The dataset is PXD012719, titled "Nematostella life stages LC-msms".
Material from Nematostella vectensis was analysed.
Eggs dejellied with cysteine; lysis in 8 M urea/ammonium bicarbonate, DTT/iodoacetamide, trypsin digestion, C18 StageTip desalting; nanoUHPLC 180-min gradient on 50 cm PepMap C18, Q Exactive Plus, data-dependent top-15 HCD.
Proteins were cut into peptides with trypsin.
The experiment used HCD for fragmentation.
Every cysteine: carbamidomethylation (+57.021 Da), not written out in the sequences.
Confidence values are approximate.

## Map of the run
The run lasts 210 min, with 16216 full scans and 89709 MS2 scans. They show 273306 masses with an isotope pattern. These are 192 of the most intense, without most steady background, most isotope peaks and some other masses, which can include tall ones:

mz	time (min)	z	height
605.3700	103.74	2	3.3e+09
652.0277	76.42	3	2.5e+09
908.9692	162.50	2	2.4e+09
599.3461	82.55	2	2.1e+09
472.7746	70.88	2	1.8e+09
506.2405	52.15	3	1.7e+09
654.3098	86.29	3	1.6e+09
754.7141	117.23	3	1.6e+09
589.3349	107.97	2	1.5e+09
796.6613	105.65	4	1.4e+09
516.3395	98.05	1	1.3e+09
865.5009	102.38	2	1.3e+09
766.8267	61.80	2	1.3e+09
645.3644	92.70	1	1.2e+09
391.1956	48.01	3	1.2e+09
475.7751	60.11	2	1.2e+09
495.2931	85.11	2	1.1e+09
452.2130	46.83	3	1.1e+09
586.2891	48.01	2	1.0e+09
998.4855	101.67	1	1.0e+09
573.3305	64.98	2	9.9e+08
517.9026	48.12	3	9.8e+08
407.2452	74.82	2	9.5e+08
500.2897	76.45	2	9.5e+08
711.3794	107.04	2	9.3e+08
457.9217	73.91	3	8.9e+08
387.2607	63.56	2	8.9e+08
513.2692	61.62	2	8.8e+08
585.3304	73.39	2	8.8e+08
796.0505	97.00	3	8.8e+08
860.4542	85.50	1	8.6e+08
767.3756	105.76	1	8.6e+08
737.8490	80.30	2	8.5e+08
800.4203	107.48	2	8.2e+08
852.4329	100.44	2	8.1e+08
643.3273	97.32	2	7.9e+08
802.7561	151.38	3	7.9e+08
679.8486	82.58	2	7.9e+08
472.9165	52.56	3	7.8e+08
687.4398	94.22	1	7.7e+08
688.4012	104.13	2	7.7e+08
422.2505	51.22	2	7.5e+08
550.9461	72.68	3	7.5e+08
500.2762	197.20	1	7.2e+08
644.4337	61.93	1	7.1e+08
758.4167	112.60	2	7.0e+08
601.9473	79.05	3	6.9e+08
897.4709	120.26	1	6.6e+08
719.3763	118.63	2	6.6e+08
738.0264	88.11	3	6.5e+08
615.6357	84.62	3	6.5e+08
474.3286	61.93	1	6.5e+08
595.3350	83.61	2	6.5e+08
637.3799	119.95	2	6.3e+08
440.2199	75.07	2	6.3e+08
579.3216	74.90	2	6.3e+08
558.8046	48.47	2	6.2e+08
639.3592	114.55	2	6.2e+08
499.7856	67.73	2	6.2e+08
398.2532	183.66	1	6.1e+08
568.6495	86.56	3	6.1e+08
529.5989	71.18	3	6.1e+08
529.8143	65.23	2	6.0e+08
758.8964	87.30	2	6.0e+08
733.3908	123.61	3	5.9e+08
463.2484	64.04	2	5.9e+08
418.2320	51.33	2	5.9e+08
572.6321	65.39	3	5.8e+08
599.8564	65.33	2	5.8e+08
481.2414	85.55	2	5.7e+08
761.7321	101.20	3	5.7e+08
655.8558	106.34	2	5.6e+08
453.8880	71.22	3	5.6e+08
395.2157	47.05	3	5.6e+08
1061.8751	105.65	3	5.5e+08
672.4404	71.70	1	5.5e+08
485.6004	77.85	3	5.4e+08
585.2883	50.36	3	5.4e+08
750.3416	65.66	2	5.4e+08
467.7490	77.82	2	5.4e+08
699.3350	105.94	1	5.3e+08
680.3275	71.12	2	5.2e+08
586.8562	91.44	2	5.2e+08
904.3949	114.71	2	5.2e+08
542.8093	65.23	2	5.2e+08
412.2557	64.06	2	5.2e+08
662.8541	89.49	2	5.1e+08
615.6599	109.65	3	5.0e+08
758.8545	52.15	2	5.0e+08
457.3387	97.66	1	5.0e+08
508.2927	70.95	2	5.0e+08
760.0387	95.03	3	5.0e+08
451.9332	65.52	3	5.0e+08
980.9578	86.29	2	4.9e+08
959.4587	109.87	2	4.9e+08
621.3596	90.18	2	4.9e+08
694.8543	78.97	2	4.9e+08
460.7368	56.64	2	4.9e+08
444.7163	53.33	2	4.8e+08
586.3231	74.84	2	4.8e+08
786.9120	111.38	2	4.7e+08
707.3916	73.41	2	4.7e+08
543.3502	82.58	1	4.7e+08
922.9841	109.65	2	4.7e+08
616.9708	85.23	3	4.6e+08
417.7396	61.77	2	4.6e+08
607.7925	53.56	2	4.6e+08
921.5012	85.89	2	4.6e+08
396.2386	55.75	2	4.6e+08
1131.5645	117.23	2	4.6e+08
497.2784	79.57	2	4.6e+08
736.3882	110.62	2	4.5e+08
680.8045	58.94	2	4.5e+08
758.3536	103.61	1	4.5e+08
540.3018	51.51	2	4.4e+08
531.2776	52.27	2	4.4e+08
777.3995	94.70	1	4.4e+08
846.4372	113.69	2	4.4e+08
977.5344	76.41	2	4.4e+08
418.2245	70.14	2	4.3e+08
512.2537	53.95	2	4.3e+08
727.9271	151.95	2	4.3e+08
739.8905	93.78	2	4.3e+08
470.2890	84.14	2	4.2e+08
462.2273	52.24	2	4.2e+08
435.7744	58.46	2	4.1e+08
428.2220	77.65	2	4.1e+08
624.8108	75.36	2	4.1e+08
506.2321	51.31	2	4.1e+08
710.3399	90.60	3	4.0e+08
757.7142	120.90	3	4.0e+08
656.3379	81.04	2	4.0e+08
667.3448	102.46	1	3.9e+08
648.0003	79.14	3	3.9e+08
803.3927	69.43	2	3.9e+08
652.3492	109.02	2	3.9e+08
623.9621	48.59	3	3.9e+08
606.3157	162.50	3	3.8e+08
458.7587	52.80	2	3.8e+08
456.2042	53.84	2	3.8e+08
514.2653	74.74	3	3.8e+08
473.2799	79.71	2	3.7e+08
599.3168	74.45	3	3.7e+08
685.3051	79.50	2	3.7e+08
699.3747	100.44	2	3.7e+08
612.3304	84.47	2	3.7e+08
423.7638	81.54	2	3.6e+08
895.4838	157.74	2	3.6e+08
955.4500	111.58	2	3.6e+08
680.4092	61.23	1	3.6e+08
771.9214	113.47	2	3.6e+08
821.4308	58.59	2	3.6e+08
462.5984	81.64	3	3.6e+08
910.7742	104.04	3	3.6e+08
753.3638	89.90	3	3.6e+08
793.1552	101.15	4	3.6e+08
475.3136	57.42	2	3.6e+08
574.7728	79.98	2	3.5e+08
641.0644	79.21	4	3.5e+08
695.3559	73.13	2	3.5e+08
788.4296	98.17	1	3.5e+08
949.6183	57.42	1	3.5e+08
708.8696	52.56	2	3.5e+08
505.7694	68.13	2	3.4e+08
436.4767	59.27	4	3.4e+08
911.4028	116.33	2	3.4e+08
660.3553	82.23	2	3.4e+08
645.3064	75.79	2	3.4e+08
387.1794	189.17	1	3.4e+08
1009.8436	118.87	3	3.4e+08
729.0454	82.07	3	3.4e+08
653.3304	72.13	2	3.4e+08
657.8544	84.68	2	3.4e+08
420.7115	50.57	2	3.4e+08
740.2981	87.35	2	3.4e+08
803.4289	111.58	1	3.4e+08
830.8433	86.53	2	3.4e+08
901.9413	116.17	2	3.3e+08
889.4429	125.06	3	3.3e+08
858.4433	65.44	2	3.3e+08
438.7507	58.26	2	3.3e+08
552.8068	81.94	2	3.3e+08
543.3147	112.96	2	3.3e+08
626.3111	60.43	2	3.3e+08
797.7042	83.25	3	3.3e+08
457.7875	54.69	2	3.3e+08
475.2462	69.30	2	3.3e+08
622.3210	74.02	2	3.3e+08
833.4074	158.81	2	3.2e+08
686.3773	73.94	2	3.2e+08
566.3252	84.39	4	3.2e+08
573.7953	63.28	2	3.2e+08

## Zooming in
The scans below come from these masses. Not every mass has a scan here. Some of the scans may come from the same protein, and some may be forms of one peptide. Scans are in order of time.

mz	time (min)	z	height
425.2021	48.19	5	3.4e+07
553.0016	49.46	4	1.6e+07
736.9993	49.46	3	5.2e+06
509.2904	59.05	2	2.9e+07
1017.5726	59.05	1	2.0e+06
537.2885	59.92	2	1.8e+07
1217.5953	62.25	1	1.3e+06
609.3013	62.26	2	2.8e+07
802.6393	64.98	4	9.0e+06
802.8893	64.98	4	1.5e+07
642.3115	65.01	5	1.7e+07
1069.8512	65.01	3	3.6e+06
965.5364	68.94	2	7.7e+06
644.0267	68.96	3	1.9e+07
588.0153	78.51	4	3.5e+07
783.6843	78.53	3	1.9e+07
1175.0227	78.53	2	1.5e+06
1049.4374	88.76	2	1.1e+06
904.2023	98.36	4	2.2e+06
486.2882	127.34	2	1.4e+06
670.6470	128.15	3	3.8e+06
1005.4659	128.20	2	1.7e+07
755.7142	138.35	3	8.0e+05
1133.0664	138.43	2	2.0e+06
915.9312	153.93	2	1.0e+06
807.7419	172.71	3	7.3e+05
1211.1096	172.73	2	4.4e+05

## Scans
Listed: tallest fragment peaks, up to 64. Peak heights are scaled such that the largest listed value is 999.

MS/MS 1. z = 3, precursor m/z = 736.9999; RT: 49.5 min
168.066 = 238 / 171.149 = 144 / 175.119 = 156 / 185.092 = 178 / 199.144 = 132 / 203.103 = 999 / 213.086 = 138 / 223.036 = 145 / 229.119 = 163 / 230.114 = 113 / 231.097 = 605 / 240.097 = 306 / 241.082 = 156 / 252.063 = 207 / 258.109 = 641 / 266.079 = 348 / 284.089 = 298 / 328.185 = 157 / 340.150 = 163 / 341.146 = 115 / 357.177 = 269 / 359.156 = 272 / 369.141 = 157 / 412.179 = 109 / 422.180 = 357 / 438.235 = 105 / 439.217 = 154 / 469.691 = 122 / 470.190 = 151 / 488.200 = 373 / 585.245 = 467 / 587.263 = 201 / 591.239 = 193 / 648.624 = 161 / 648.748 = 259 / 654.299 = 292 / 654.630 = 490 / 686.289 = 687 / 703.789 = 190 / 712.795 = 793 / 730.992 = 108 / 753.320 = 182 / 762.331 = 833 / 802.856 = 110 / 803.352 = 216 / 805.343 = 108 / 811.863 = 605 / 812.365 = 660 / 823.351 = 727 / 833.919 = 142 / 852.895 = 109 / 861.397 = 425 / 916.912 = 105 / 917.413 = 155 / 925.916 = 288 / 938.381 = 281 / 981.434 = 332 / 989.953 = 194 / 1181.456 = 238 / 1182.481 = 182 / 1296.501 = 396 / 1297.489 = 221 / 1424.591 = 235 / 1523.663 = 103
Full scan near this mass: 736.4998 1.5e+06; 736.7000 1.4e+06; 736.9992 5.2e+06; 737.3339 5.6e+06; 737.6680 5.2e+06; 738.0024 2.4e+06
Rank 1: TEQEVVVKDNEDHTYSCR - 0.99
From: Calponin-homology (CH) domain-containing protein (NEMVEDRAFT_v1g239614, A7RNL3)
Ion assignments: 203.10 -> a2, 762.33 -> y12++, 712.80 -> y11++, 823.35 -> y6, 686.29 -> y5, 812.37 -> y13++ M+1, 258.11 -> int(EQ), 231.10 -> b2, 811.86 -> y13++, 585.25 -> y4, 861.40 -> y14++, 1296.50 -> y10, 488.20 -> b4, 422.18 -> y3, 981.43 -> y16-NH3++, 240.10 -> int(EQ-H2O), 925.92 -> y15++, 938.38 -> y7, 359.16 -> b3, 357.18 -> int(QEV), 648.75 -> y10++, 1181.46 -> y9, 1424.59 -> y11, 803.35 -> y13-NH3++, 587.26 -> b5, 989.95 -> y16++, 591.24 -> y9++, 703.79 -> y11-H2O++, 753.32 -> y12-H2O++, 229.12 -> int(EV), 328.19 -> int(EVV), 175.12 -> y1, 917.41 -> y15-NH3++, 470.19 -> b4-H2O, 171.15 -> int(VV-CO), 213.09 -> b2-H2O, 199.14 -> int(VV), 469.69 -> y7++, 341.15 -> b3-H2O, 230.11 -> int(EQ-CO), 802.86 -> y13-H2O++, 852.90 -> y14-NH3++, 412.18 -> y6++, 805.34 -> y6-H2O, 730.99 -> prec-H2O+++, 916.91 -> y15-H2O++, 1523.66 -> y12

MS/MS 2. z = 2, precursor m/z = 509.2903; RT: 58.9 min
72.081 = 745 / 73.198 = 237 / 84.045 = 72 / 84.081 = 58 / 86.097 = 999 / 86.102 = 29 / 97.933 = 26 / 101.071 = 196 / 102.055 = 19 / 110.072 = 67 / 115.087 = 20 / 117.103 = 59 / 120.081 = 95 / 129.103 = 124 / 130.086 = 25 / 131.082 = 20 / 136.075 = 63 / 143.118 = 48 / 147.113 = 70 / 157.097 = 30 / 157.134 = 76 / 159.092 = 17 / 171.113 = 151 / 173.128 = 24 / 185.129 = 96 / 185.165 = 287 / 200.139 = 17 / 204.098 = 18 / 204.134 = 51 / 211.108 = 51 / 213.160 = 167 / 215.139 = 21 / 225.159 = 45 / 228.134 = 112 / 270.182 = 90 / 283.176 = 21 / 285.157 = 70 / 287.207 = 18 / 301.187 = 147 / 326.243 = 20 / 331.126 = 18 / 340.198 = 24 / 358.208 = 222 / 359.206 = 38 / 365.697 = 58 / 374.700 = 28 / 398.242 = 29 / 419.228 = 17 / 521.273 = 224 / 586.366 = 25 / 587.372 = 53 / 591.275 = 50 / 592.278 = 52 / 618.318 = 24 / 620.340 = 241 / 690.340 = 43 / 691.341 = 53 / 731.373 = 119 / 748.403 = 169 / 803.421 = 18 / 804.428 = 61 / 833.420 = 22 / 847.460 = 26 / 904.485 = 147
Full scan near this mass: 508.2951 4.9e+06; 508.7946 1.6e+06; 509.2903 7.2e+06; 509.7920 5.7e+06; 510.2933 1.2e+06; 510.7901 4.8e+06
Rank 1: LGVQVYGPGK - 0.99
From: Calponin-homology (CH) domain-containing protein (NEMVEDRAFT_v1g239614, A7RNL3)
Ion assignments: 86.10 -> Imm-L/I, 72.08 -> Imm-V, 620.34 -> y6, 521.27 -> y5, 358.21 -> y4, 101.07 -> Imm-Q, 748.40 -> y7, 171.11 -> b2, 301.19 -> y3, 904.49 -> y9, 129.10 -> y1-H2O, 731.37 -> y7-NH3, 228.13 -> int(VQ), 270.18 -> b3, 84.05 -> Imm-Q-NH3, 285.16 -> int(GVQ), 147.11 -> y1, 136.08 -> Imm-Y, 84.08 -> Imm-K-NH3, 204.13 -> y2, 143.12 -> a2, 157.10 -> int(GV), 398.24 -> b4, 374.70 -> y7++, 847.46 -> y8, 130.09 -> y1-NH3, 340.20 -> y4-H2O, 283.18 -> y3-H2O, 200.14 -> int(VQ-CO)

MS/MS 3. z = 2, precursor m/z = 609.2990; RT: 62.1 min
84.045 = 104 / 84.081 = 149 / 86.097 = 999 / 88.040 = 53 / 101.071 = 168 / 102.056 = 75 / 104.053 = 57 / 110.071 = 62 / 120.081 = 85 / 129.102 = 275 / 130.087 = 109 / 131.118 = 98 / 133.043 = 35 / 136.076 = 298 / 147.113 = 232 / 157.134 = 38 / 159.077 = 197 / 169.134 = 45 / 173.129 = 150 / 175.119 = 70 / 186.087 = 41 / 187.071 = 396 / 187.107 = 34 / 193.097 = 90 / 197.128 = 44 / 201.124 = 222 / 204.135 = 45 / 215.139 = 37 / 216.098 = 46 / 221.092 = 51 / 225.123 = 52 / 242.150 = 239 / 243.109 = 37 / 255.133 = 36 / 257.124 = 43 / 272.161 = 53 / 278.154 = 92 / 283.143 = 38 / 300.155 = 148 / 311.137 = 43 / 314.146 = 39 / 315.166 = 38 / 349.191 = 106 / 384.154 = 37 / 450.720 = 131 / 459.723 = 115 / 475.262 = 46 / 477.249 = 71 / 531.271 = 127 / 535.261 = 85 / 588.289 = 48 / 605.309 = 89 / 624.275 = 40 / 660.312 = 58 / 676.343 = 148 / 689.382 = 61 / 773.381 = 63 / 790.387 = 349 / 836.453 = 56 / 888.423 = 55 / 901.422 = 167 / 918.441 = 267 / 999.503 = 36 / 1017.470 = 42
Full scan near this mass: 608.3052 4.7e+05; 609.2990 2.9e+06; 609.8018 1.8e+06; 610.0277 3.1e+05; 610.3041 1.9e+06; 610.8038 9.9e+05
Rank 1: DALQNAQQAMK - 0.99
From: Calponin-homology (CH) domain-containing protein (NEMVEDRAFT_v1g239614, A7RNL3)
Ion assignments: 86.10 -> Imm-L/I, 187.07 -> b2, 790.39 -> y7, 129.10 -> y1-H2O, 918.44 -> y8, 242.15 -> int(LQ), 147.11 -> y1, 159.08 -> a2, 101.07 -> Imm-Q, 901.42 -> y8-NH3, 84.08 -> Imm-K-NH3, 676.34 -> y6, 300.16 -> b3, 459.72 -> y8++, 130.09 -> y1-NH3, 349.19 -> y3, 84.05 -> Imm-Q-NH3, 278.15 -> y2, 605.31 -> y5, 477.25 -> y4, 104.05 -> Imm-M, 88.04 -> a1, 272.16 -> a3, 257.12 -> int(QQ), 186.09 -> int(NA), 314.15 -> int(QNA), 243.11 -> int(QN)

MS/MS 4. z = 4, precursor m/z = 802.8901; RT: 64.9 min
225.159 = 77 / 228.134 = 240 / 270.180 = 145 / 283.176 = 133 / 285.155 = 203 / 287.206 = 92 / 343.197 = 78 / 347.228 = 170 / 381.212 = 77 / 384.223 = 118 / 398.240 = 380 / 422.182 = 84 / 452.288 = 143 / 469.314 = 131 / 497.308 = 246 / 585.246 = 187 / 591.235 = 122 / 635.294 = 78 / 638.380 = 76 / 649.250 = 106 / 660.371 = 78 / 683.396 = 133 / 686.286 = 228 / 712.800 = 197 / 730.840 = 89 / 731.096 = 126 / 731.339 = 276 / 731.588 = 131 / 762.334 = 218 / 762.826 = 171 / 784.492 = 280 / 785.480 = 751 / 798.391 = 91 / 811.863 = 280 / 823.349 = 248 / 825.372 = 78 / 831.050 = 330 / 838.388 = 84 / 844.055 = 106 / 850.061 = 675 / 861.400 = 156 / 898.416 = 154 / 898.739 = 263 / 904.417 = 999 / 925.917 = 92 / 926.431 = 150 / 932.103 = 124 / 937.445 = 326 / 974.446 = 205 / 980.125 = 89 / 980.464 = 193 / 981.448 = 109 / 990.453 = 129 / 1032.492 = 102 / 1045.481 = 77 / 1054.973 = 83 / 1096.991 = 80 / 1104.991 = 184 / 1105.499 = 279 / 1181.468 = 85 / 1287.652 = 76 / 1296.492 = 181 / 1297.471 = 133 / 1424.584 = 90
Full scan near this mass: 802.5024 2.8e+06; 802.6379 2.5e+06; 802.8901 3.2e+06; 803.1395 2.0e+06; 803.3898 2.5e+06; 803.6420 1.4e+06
Rank 1: LGVQVYGPGKTEQEVVVKDNEDHTYSCR with an M+1 precursor - 0.95; or LGVQVYGPGKTEQ(deam)EVVVKDNEDHTYSCR - 0.05
The extra dalton could be deamidation or an isotope peak.
From: Calponin-homology (CH) domain-containing protein (NEMVEDRAFT_v1g239614, A7RNL3)
Ion assignments for the first candidate: 904.42 -> y23+++, 850.06 -> y22+++, 398.24 -> b4, 831.05 -> y21+++, 937.45 -> y24+++, 811.86 -> y13++, 1105.50 -> y18++ M+1, 823.35 -> y6, 497.31 -> b5, 228.13 -> int(VQ), 686.29 -> y5, 762.33 -> y12++, 285.16 -> int(GVQ), 712.80 -> y11++, 980.46 -> y25+++ M+1, 585.25 -> y4, 1104.99 -> y18++, 1296.49 -> y10, 861.40 -> y14++, 270.18 -> b3, 283.18 -> int(PGK), 469.31 -> a5, 591.24 -> y9++, 384.22 -> int(GVQV), 981.45 -> y16-NH3++, 925.92 -> y15++, 798.39 -> prec-NH3++++, 1424.58 -> y11, 980.13 -> y25+++, 1181.47 -> y9, 422.18 -> y3, 660.37 -> b6, 343.20 -> int(VKD), 1045.48 -> y17-H2O++, 381.21 -> b4-NH3

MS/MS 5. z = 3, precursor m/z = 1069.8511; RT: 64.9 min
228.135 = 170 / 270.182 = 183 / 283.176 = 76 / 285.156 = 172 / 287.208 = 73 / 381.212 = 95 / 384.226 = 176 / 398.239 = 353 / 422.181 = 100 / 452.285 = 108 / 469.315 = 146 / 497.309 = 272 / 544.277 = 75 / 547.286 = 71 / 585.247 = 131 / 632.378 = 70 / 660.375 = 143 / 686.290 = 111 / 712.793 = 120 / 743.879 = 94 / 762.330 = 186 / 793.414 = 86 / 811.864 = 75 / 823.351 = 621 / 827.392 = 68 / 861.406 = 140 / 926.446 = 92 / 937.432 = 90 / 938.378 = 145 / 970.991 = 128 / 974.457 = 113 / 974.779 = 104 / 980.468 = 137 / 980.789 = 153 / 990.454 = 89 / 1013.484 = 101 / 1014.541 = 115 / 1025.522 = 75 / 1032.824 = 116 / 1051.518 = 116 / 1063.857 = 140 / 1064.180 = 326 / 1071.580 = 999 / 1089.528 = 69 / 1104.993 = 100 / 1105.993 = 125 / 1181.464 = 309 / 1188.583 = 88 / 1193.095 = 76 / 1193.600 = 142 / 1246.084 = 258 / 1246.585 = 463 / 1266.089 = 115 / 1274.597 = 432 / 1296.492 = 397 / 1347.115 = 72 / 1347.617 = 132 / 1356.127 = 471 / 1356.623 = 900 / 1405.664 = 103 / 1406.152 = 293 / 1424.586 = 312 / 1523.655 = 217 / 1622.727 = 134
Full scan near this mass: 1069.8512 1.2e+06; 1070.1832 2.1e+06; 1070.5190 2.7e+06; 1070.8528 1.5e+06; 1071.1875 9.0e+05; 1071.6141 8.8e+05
Relative to scan 1, the neutral mass is about 998.55 Da heavier. Shared peaks include that scan's y9, y10, y11, y11++, y12, y12++, y13++ and y14++.
Rank 1: LGVQVYGPGKTEQEVVVKDNEDHTYSCR - 0.99
From: Calponin-homology (CH) domain-containing protein (NEMVEDRAFT_v1g239614, A7RNL3)
Ion assignments: 1356.62 -> y23++ M+1, 823.35 -> y6, 1356.13 -> y23++, 1246.59 -> y21++ M+1, 1274.60 -> y22++, 1296.49 -> y10, 398.24 -> b4, 1064.18 -> prec-NH3+++, 1424.59 -> y11, 1181.46 -> y9, 497.31 -> b5, 1246.08 -> y21++, 1523.66 -> y12, 762.33 -> y12++, 270.18 -> b3, 384.23 -> int(GVQV), 285.16 -> int(GVQ), 228.14 -> int(VQ), 469.32 -> a5, 938.38 -> y7, 660.38 -> b6, 1193.60 -> b22++ M+1, 861.41 -> y14++, 1063.86 -> prec-H2O+++, 1622.73 -> y13, 1347.62 -> y23-NH3++, 585.25 -> y4, 712.79 -> y11++, 1266.09 -> y22-NH3++, 686.29 -> y5, 1405.66 -> y24++, 1104.99 -> y18++, 422.18 -> y3, 381.21 -> b4-NH3, 743.88 -> b14++, 793.41 -> b15++, 283.18 -> int(PGK), 1193.10 -> b22++, 811.86 -> y13++, 1347.12 -> y23-H2O++, 632.38 -> a6

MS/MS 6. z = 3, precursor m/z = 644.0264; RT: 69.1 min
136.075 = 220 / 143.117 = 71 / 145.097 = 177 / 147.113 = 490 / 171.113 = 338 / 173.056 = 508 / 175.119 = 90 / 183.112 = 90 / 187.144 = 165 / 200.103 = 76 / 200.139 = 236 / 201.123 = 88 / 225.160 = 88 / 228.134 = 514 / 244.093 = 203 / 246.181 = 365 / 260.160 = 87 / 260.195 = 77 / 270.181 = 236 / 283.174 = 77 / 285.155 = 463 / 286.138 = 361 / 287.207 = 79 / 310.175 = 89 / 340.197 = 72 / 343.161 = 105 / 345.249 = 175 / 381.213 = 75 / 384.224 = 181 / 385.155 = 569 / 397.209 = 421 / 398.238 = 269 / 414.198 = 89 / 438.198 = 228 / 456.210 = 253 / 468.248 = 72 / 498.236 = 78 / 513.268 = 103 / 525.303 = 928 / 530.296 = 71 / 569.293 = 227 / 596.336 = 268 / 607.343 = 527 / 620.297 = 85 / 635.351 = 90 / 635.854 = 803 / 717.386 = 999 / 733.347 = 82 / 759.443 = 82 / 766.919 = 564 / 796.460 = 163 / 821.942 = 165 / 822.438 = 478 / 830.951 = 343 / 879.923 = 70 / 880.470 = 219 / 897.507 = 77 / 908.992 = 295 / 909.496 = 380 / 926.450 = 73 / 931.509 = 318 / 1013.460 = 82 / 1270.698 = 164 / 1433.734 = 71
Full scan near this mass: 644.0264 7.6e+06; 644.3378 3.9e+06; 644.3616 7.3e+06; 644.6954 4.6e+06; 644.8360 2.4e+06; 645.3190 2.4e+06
Against scan 2, the neutral mass is about 912.49 Da heavier. Recurring here: that scan's b2, b3, b4 and y1. Moved by the same mass, divided by the ion's charge: that scan's y4 to 1270.70 (y12 here), y7++ to 830.95 (y15++ here).
Rank 1: LGVQVYGPGKTEQEVVVK - 0.99
From: Calponin-homology (CH) domain-containing protein (NEMVEDRAFT_v1g239614, A7RNL3)
Ion assignments: 717.39 -> b7, 635.85 -> y12++, 766.92 -> y14++, 607.34 -> y11++, 228.13 -> int(VQ), 147.11 -> y1, 822.44 -> y15-NH3++, 285.16 -> int(GVQ), 909.50 -> y17++ M+1, 246.18 -> y2, 830.95 -> y15++, 171.11 -> b2, 931.51 -> y8, 908.99 -> y17++, 398.24 -> b4, 270.18 -> b3, 200.14 -> int(VQ-CO), 136.08 -> Imm-Y, 384.22 -> int(GVQV), 345.25 -> y3, 821.94 -> y15-H2O++, 1270.70 -> y12, 513.27 -> int(PGKTE), 283.17 -> int(PGK), 381.21 -> b4-NH3, 340.20 -> int(GPGK), 143.12 -> a2

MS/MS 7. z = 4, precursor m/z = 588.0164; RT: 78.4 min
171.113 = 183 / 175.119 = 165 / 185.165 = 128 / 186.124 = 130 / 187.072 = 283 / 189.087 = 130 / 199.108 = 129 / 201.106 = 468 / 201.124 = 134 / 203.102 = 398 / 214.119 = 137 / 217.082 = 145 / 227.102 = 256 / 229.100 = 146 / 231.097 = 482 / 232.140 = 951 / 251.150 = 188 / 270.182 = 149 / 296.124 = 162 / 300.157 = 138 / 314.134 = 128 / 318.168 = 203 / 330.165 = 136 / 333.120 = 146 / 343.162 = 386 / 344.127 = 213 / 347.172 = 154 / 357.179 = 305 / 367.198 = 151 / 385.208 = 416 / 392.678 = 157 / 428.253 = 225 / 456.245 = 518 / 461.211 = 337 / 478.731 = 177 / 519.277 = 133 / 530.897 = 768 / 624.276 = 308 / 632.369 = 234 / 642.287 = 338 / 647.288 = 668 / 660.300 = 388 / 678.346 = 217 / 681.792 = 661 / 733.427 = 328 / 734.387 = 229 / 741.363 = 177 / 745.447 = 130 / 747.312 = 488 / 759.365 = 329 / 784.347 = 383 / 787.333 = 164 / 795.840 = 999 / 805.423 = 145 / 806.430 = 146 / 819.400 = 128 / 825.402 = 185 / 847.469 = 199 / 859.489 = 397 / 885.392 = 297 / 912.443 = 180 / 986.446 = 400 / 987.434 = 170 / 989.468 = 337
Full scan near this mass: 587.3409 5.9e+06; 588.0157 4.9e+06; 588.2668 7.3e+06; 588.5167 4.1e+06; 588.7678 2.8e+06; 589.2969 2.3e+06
Rank 1: SKMPESVPMDNFTTHWNDGR - 0.99
From: Calponin-homology (CH) domain-containing protein (NEMVEDRAFT_v1g239614, A7RNL3)
Ion assignments: 795.84 -> y13++, 232.14 -> y2, 530.90 -> y13+++, 647.29 -> y5, 681.79 -> y11++, 747.31 -> y12++, 201.11 -> int(MP-CO), 986.45 -> y8, 203.10 -> int(TT), 660.30 -> b6, 784.35 -> y6, 642.29 -> b6-H2O, 461.21 -> y4, 759.37 -> b7, 624.28 -> y10++, 885.39 -> y7, 227.10 -> int(PE), 344.13 -> int(PMD), 741.36 -> b7-H2O, 175.12 -> y1, 787.33 -> y13-NH3++, 296.12 -> int(PES-H2O), 392.68 -> y6++, 347.17 -> b3, 229.10 -> int(MP), 217.08 -> int(ES), 189.09 -> int(ES-CO), 199.11 -> b2-NH3, 314.13 -> int(PES)

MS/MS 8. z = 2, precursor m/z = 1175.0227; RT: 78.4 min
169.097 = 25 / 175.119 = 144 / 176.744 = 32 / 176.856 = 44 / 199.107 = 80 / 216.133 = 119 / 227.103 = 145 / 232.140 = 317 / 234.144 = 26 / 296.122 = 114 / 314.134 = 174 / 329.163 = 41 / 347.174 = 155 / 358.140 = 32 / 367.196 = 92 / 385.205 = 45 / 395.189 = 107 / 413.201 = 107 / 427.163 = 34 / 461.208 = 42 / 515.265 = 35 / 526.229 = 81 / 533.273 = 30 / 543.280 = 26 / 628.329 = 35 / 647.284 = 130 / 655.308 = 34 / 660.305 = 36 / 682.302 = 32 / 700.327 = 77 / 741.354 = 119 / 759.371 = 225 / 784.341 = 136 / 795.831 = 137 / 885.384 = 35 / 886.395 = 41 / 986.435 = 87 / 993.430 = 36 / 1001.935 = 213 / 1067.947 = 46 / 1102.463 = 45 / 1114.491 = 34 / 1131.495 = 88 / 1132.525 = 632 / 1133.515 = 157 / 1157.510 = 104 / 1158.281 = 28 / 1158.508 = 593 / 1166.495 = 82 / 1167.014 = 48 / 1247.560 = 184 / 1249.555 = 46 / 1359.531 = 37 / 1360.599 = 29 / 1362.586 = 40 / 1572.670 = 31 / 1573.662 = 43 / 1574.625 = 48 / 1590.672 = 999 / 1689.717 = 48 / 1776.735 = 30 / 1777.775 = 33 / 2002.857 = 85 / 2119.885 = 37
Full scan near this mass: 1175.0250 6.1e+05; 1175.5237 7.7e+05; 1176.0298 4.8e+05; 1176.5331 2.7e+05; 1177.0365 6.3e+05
The same neutral mass as scan 7, in a different charge state and at about the same time. Recurring here: that scan's y1, y2, y4, y5, y6, y7, y8 and y13++.
Rank 1: SKMPESVPMDNFTTHWNDGR - 0.99
From: Calponin-homology (CH) domain-containing protein (NEMVEDRAFT_v1g239614, A7RNL3)
Ion assignments: 1590.67 -> y13, 232.14 -> y2, 759.37 -> b7, 1001.94 -> b17++, 1247.56 -> y10, 314.13 -> int(PES), 1133.52 -> y9, 347.17 -> b3, 227.10 -> int(PE), 175.12 -> y1, 795.83 -> y13++, 784.34 -> y6, 647.28 -> y5, 741.35 -> b7-H2O, 216.13 -> b2, 296.12 -> int(PES-H2O), 413.20 -> int(PESV), 1131.50 -> y19++, 986.44 -> y8, 2002.86 -> b17, 1166.50 -> prec-NH3++, 199.11 -> b2-NH3, 1689.72 -> y14, 1573.66 -> y13-NH3, 461.21 -> y4, 329.16 -> b3-H2O, 1362.59 -> y11, 660.31 -> b6, 993.43 -> b17-NH3++, 885.38 -> y7, 682.30 -> b12++, 358.14 -> int(MPE), 1572.67 -> y13-H2O

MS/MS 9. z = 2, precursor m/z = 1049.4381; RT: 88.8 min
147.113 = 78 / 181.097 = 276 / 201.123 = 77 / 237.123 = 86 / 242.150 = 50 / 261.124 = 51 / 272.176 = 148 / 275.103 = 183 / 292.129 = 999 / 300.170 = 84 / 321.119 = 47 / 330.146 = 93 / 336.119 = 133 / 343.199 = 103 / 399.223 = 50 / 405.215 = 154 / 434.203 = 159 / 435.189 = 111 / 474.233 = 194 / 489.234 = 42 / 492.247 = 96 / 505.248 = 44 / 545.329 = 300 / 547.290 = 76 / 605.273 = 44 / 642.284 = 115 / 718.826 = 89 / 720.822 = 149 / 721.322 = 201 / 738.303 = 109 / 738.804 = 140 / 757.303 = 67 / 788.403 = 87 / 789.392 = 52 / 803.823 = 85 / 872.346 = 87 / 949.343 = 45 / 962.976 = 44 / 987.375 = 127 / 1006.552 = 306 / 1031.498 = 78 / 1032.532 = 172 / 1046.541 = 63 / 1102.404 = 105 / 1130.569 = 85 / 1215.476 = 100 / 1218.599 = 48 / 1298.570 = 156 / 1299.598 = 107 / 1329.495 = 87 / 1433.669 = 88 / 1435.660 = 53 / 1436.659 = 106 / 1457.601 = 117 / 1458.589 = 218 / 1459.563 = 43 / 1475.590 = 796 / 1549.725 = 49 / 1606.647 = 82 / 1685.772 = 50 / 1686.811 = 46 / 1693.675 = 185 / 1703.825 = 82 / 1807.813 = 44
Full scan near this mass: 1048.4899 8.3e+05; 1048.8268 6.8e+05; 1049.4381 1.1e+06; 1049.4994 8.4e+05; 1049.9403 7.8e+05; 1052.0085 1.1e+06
Rank 1: YQISMPYLDDDDDENHK - 0.99
From: Calponin-homology (CH) domain-containing protein (NEMVEDRAFT_v1g239614, A7RNL3)
Ion assignments: 292.13 -> b2, 1475.59 -> y12, 1458.59 -> y12-NH3, 474.23 -> b4-H2O, 1693.68 -> y14, 275.10 -> b2-NH3, 405.22 -> b3, 738.80 -> y12++ M+1, 987.38 -> y8, 1457.60 -> y12-H2O, 642.28 -> y5, 738.30 -> y12++, 1102.40 -> y9, 1215.48 -> y10, 492.25 -> b4, 872.35 -> y7, 803.82 -> y13++, 1606.65 -> y13, 147.11 -> y1, 201.12 -> int(IS), 757.30 -> y6, 261.12 -> int(PY), 242.15 -> int(QI), 605.27 -> b5-H2O, 505.25 -> int(MPYL), 489.23 -> int(PYLD)

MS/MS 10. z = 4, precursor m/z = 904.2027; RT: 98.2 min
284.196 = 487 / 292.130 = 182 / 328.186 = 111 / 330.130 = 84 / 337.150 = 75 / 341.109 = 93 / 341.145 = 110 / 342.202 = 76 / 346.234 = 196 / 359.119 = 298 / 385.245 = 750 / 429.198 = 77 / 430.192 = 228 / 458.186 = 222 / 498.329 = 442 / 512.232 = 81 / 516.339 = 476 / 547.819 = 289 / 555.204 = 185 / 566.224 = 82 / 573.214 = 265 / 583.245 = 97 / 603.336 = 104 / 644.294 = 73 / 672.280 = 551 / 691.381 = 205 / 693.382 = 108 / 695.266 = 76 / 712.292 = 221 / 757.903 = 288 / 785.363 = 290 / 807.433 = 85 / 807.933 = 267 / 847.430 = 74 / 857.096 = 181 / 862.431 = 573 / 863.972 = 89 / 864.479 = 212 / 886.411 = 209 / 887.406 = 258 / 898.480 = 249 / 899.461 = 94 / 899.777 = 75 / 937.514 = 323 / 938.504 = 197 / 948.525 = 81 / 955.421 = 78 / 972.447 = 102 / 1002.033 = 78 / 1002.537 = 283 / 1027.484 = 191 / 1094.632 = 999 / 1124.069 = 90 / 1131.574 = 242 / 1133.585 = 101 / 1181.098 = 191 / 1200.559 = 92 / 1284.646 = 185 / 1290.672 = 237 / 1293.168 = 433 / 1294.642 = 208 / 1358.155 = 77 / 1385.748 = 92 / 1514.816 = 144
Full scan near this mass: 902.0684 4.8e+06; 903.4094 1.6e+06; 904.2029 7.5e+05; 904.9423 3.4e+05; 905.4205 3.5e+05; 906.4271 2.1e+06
Rank 1: GGEDVDVIIEPQDNQEFLVEYQPVNTGKHTIK with an M+2 precursor - 0.70; or GGEDVDVIIEPQDN(deam)QEFLVEYQPVNTGKHTIK with an M+1 precursor - 0.15
The extra dalton could be deamidation or an isotope peak.
From: Calponin-homology (CH) domain-containing protein (NEMVEDRAFT_v1g239614, A7RNL3)
Ion assignments for the first candidate: 1094.63 -> y10, 862.43 -> y22+++, 672.28 -> b7, 1293.17 -> y22++, 937.51 -> y16++, 359.12 -> b4, 785.36 -> b8, 547.82 -> y10++, 757.90 -> y13++, 1002.54 -> y17++ M+1, 807.93 -> y14++ M+1, 573.21 -> b6, 430.19 -> a5, 458.19 -> b5, 712.29 -> int(PQDNQE), 864.48 -> y15++ M+1, 1027.48 -> b10, 555.20 -> b6-H2O, 1284.65 -> y22-NH3++, 292.13 -> int(YQ), 1514.82 -> y13, 328.19 -> int(DVI), 341.15 -> int(PQD), 693.38 -> y12++, 603.34 -> y11-NH3++, 583.25 -> int(PQDNQ), 899.46 -> prec-NH3++++, 341.11 -> b4-H2O, 1385.75 -> y12, 863.97 -> y15++, 807.43 -> y14++, 330.13 -> int(DVD), 1002.03 -> y17++, 429.20 -> int(DVDV), 342.20 -> int(LVE)

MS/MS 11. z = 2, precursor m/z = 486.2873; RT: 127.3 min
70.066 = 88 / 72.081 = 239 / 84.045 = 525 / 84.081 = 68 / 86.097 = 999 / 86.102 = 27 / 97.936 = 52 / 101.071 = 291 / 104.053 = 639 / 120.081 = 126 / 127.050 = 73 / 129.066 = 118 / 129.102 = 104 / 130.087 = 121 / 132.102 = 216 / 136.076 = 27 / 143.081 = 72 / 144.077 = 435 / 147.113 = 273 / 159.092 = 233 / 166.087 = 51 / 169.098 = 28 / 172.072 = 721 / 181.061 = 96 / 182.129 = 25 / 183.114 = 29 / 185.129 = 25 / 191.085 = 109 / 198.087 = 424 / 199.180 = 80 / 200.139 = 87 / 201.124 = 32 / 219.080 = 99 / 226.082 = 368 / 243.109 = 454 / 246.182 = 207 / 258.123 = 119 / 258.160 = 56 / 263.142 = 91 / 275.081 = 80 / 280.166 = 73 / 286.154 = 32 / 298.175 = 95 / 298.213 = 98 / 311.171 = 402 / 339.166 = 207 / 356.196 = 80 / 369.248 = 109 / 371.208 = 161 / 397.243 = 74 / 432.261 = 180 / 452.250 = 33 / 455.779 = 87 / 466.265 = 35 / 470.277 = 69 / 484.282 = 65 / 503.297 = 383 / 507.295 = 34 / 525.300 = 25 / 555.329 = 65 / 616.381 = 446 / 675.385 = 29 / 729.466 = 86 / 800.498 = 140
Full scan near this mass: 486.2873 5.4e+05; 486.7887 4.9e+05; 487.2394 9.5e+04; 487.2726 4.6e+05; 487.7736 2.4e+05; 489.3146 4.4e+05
Rank 1: (carb)-QALLAWVK - 0.80
From: Calponin-homology (CH) domain-containing protein (NEMVEDRAFT_v1g239614, A7RNL3), if the peptide is right
Ion assignments: 86.10 -> Imm-L/I, 172.07 -> b1, 84.05 -> Imm-Q-NH3, 243.11 -> b2, 616.38 -> y5, 144.08 -> a1, 503.30 -> y4, 226.08 -> b2-NH3, 101.07 -> Imm-Q, 147.11 -> y1, 72.08 -> Imm-V, 159.09 -> Imm-W, 246.18 -> y2, 339.17 -> b3-NH3, 432.26 -> y3, 371.21 -> int(LAW), 800.50 -> y7, 130.09 -> y1-NH3, 258.12 -> int(AW), 369.25 -> int(ALLA), 129.10 -> y1-H2O, 298.21 -> int(ALL), 729.47 -> y6, 356.20 -> b3, 470.28 -> int(LAWV), 84.08 -> Imm-K-NH3, 258.16 -> int(WV-CO), 452.25 -> b4-NH3, 286.15 -> int(WV), 185.13 -> int(AL)

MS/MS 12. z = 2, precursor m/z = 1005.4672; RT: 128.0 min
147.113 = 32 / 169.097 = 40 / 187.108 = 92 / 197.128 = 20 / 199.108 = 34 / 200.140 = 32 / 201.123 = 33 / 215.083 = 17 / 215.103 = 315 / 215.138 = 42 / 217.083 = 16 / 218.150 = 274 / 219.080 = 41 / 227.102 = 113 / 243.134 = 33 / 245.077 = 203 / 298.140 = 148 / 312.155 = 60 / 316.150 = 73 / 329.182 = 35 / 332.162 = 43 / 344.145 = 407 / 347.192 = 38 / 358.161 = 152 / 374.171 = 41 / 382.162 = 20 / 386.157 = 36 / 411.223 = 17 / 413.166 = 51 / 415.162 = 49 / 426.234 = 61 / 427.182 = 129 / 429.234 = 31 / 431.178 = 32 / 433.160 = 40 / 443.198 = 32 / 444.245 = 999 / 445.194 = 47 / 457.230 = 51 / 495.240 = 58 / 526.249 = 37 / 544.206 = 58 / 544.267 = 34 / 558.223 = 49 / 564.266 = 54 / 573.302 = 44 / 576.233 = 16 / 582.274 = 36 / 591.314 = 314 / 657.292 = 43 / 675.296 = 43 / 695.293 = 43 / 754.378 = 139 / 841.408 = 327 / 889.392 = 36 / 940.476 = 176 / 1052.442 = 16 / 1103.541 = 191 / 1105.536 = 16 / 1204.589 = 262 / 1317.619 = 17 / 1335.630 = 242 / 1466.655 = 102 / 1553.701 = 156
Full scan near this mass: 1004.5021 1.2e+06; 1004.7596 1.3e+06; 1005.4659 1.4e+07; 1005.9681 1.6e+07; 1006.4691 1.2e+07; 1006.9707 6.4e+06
Rank 1: VDELSMMTYVSYFPEAK - 0.99
From: Calponin-homology (CH) domain-containing protein (NEMVEDRAFT_v1g239614, A7RNL3)
Ion assignments: 444.25 -> y4, 344.15 -> b3, 841.41 -> y7, 215.10 -> b2, 591.31 -> y5, 218.15 -> y2, 1204.59 -> y10, 1335.63 -> y11, 245.08 -> int(DE), 1103.54 -> y9, 940.48 -> y8, 1553.70 -> y13, 358.16 -> int(DEL), 298.14 -> int(PEA), 754.38 -> y6, 227.10 -> int(PE), 187.11 -> a2, 316.15 -> a3, 426.23 -> y4-H2O, 457.23 -> b4, 445.19 -> int(DELS), 573.30 -> y5-H2O, 657.29 -> b6-H2O, 675.30 -> b6, 332.16 -> int(LSM), 215.14 -> int(EL-CO), 219.08 -> int(SM), 374.17 -> int(FPE), 347.19 -> y3, 526.25 -> b5-H2O, 329.18 -> y3-H2O, 199.11 -> int(PE-CO), 201.12 -> y2-NH3, 243.13 -> int(EL), 147.11 -> y1, 200.14 -> y2-H2O, 429.23 -> a4, 1317.62 -> y11-H2O, 1052.44 -> b9-H2O, 217.08 -> int(DE-CO)

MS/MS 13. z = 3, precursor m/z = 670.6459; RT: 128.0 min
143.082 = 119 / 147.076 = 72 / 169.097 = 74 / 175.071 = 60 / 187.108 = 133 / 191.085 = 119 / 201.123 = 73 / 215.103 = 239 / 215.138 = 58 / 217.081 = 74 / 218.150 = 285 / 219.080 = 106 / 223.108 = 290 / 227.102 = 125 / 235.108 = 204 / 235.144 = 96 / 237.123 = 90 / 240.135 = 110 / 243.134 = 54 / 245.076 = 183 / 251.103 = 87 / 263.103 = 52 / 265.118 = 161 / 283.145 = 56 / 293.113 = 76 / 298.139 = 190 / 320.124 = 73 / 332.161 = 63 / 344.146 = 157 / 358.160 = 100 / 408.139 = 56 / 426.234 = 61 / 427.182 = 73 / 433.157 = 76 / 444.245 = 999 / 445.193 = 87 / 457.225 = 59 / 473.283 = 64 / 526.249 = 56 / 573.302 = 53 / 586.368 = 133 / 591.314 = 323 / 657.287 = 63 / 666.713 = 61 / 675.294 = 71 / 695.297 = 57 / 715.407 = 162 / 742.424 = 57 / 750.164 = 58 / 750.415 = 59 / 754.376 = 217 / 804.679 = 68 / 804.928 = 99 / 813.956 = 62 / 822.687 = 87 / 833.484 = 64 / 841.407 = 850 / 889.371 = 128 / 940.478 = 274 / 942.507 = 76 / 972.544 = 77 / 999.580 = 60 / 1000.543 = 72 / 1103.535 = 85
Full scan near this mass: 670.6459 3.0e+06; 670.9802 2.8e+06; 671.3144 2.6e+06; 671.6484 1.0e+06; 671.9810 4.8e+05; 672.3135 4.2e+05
Same neutral mass as scan 12, in a different charge state and at about the same time. Shared peaks include that scan's b4, y2, y4, y5, y6, y7, y8 and y9.
Rank 1: VDELSMMTYVSYFPEAK - 0.99
From: Calponin-homology (CH) domain-containing protein (NEMVEDRAFT_v1g239614, A7RNL3)
Ion assignments: 444.25 -> y4, 841.41 -> y7, 591.31 -> y5, 223.11 -> int(SY-CO), 218.15 -> y2, 940.48 -> y8, 215.10 -> b2, 754.38 -> y6, 298.14 -> int(PEA), 245.08 -> int(DE), 265.12 -> int(TY), 344.15 -> b3, 187.11 -> a2, 227.10 -> int(PE), 191.09 -> int(SM-CO), 219.08 -> int(SM), 358.16 -> int(DEL), 237.12 -> int(TY-CO), 251.10 -> int(SY), 445.19 -> int(DELS), 1103.54 -> y9, 217.08 -> int(DE-CO), 201.12 -> y2-NH3, 332.16 -> int(LSM), 657.29 -> b6-H2O, 426.23 -> y4-H2O, 457.23 -> b4, 215.14 -> int(EL-CO), 526.25 -> b5-H2O, 243.13 -> int(EL), 573.30 -> y5-H2O

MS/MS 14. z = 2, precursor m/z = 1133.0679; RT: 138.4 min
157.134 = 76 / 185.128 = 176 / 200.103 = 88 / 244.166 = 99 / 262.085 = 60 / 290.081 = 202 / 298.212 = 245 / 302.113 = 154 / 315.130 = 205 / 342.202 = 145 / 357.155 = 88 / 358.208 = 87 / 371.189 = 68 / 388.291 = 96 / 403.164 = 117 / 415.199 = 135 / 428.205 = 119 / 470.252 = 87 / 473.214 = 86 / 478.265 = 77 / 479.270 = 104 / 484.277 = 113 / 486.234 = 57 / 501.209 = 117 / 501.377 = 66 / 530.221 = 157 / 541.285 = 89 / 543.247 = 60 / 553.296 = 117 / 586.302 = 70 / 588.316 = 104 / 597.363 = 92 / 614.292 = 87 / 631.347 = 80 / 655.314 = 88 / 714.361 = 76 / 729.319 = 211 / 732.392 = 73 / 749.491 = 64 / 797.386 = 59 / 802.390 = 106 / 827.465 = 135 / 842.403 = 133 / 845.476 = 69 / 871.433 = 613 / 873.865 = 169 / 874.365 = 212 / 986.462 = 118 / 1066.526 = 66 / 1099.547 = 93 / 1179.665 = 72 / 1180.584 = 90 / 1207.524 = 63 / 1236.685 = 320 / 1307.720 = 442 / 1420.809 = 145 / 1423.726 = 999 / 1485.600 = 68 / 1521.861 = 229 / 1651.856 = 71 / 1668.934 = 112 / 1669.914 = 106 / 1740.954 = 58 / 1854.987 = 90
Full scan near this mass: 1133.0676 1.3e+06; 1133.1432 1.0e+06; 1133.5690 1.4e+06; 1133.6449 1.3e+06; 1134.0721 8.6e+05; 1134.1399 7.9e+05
Rank 1: AQDWLDIPQVLDPADMVNPK - 0.99
From: Calponin-homology (CH) domain-containing protein (NEMVEDRAFT_v1g239614, A7RNL3)
Ion assignments: 1423.73 -> y13, 871.43 -> y8, 729.32 -> b6, 315.13 -> b3, 530.22 -> int(DWLD), 342.20 -> int(LDI), 415.20 -> int(DWL), 842.40 -> b7, 986.46 -> y9, 501.21 -> b4, 553.30 -> int(PQVLD), 588.32 -> y5, 244.17 -> y2, 1099.55 -> y10, 200.10 -> b2, 358.21 -> y3, 614.29 -> b5, 473.21 -> a4

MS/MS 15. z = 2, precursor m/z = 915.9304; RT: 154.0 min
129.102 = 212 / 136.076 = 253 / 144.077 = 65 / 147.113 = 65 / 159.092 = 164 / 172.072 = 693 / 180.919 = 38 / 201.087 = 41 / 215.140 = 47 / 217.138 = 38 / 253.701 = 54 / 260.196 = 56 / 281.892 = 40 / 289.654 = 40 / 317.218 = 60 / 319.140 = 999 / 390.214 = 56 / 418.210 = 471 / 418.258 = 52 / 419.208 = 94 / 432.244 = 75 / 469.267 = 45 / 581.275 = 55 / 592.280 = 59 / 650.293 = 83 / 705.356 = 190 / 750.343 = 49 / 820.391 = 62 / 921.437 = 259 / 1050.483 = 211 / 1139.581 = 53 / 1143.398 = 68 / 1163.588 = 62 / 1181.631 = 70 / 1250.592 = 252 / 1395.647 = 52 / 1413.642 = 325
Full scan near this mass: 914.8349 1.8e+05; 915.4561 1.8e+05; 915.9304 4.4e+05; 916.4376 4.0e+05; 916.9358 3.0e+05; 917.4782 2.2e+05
Rank 1: (carb)-QFVYSLETDLCDGLK - 0.90
From: Calponin-homology (CH) domain-containing protein (NEMVEDRAFT_v1g239614, A7RNL3)
Ion assignments: 319.14 -> b2, 172.07 -> b1, 418.21 -> b3, 1413.64 -> y12, 921.44 -> y8, 136.08 -> Imm-Y, 1250.59 -> y11, 129.10 -> y1-H2O, 1050.48 -> y9, 705.36 -> y6, 650.29 -> b5-H2O, 432.24 -> y4, 144.08 -> a1, 147.11 -> y1, 820.39 -> y7, 317.22 -> y3, 592.28 -> y5, 260.20 -> y2, 390.21 -> a3, 581.28 -> b4, 1395.65 -> y12-H2O

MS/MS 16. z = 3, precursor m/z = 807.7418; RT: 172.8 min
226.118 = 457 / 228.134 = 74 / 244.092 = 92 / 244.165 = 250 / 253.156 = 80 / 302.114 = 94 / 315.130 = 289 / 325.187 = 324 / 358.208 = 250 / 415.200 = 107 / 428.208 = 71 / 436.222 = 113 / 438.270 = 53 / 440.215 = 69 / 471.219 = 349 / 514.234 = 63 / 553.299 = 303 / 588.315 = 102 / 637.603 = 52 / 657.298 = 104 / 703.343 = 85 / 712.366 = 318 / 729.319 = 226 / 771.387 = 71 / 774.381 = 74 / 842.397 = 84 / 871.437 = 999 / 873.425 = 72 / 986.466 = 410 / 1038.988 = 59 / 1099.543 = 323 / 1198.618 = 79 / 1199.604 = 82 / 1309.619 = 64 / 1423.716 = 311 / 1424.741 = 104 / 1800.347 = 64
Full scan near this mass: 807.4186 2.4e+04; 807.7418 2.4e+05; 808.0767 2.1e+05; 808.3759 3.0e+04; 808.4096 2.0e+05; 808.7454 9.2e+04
Relative to scan 14, the neutral mass is about 156.08 Da heavier. Recurring here: that scan's y2, y3, y5, y8, y9, y10 and y13. Moved by the same mass: that scan's b3 to 471.22 (b4 here), b4 to 657.30 (b5 here).
Rank 1: (carb)-LAQDWLDIPQVLDPADMVNPK - 0.85
From: Calponin-homology (CH) domain-containing protein (NEMVEDRAFT_v1g239614, A7RNL3)
Ion assignments: 871.44 -> y8, 226.12 -> int(PQ), 986.47 -> y9, 471.22 -> b4, 325.19 -> int(PQV), 1099.54 -> y10, 712.37 -> y13++, 1423.72 -> y13, 553.30 -> int(PQVLD), 315.13 -> int(AQD), 244.17 -> y2, 358.21 -> y3, 436.22 -> y8++, 415.20 -> int(DWL), 657.30 -> b5, 588.32 -> y5, 302.11 -> int(DW), 244.09 -> int(QD), 703.34 -> y6, 1198.62 -> y11, 774.38 -> y7, 228.13 -> b2, 514.23 -> int(PADMV), 438.27 -> int(IPQV)

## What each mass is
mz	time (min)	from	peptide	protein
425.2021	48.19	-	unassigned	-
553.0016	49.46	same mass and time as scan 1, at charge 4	TEQEVVVKDNEDHTYSCR	Calponin-homology (CH) domain-containing protein (A7RNL3)
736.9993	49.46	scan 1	TEQEVVVKDNEDHTYSCR	Calponin-homology (CH) domain-containing protein (A7RNL3)
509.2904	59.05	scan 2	LGVQVYGPGK	Calponin-homology (CH) domain-containing protein (A7RNL3)
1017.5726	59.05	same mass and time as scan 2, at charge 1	LGVQVYGPGK	Calponin-homology (CH) domain-containing protein (A7RNL3)
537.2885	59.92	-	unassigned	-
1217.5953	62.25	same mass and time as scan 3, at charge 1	DALQNAQQAMK	Calponin-homology (CH) domain-containing protein (A7RNL3)
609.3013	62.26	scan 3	DALQNAQQAMK	Calponin-homology (CH) domain-containing protein (A7RNL3)
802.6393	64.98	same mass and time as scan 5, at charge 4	LGVQVYGPGKTEQEVVVKDNEDHTYSCR	Calponin-homology (CH) domain-containing protein (A7RNL3)
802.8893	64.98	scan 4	LGVQVYGPGKTEQEVVVKDNEDHTYSCR with an M+1 precursor	Calponin-homology (CH) domain-containing protein (A7RNL3)
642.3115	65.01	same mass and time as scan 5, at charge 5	LGVQVYGPGKTEQEVVVKDNEDHTYSCR	Calponin-homology (CH) domain-containing protein (A7RNL3)
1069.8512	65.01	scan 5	LGVQVYGPGKTEQEVVVKDNEDHTYSCR	Calponin-homology (CH) domain-containing protein (A7RNL3)
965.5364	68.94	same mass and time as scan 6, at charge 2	LGVQVYGPGKTEQEVVVK	Calponin-homology (CH) domain-containing protein (A7RNL3)
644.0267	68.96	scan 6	LGVQVYGPGKTEQEVVVK	Calponin-homology (CH) domain-containing protein (A7RNL3)
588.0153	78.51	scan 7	SKMPESVPMDNFTTHWNDGR	Calponin-homology (CH) domain-containing protein (A7RNL3)
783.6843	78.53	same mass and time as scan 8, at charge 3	SKMPESVPMDNFTTHWNDGR	Calponin-homology (CH) domain-containing protein (A7RNL3)
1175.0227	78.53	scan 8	SKMPESVPMDNFTTHWNDGR	Calponin-homology (CH) domain-containing protein (A7RNL3)
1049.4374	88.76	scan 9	YQISMPYLDDDDDENHK	Calponin-homology (CH) domain-containing protein (A7RNL3)
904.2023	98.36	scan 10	GGEDVDVIIEPQDNQEFLVEYQPVNTGKHTIK with an M+2 precursor (uncertain)	Calponin-homology (CH) domain-containing protein (A7RNL3)
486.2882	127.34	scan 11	(carb)-QALLAWVK (uncertain)	Calponin-homology (CH) domain-containing protein (A7RNL3), if the peptide is right
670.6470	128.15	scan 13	VDELSMMTYVSYFPEAK	Calponin-homology (CH) domain-containing protein (A7RNL3)
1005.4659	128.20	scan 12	VDELSMMTYVSYFPEAK	Calponin-homology (CH) domain-containing protein (A7RNL3)
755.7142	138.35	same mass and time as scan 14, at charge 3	AQDWLDIPQVLDPADMVNPK	Calponin-homology (CH) domain-containing protein (A7RNL3)
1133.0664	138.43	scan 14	AQDWLDIPQVLDPADMVNPK	Calponin-homology (CH) domain-containing protein (A7RNL3)
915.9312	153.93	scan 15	(carb)-QFVYSLETDLCDGLK	Calponin-homology (CH) domain-containing protein (A7RNL3)
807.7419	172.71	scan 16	(carb)-LAQDWLDIPQVLDPADMVNPK	Calponin-homology (CH) domain-containing protein (A7RNL3)
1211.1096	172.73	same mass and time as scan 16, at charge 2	(carb)-LAQDWLDIPQVLDPADMVNPK	Calponin-homology (CH) domain-containing protein (A7RNL3)

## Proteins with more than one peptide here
- Scans 1, 2, 3, 4, 5, 6, 7, 8, 9, 10, 12, 13, 14, 15 and 16: 12 peptides of Calponin-homology (CH) domain-containing protein (NEMVEDRAFT_v1g239614, A7RNL3). These scans cover residues 384-398, 469-485, 498-517, 541-589, 638-665 and 852-883 of its 3367 residues. Scan 11 may belong here too.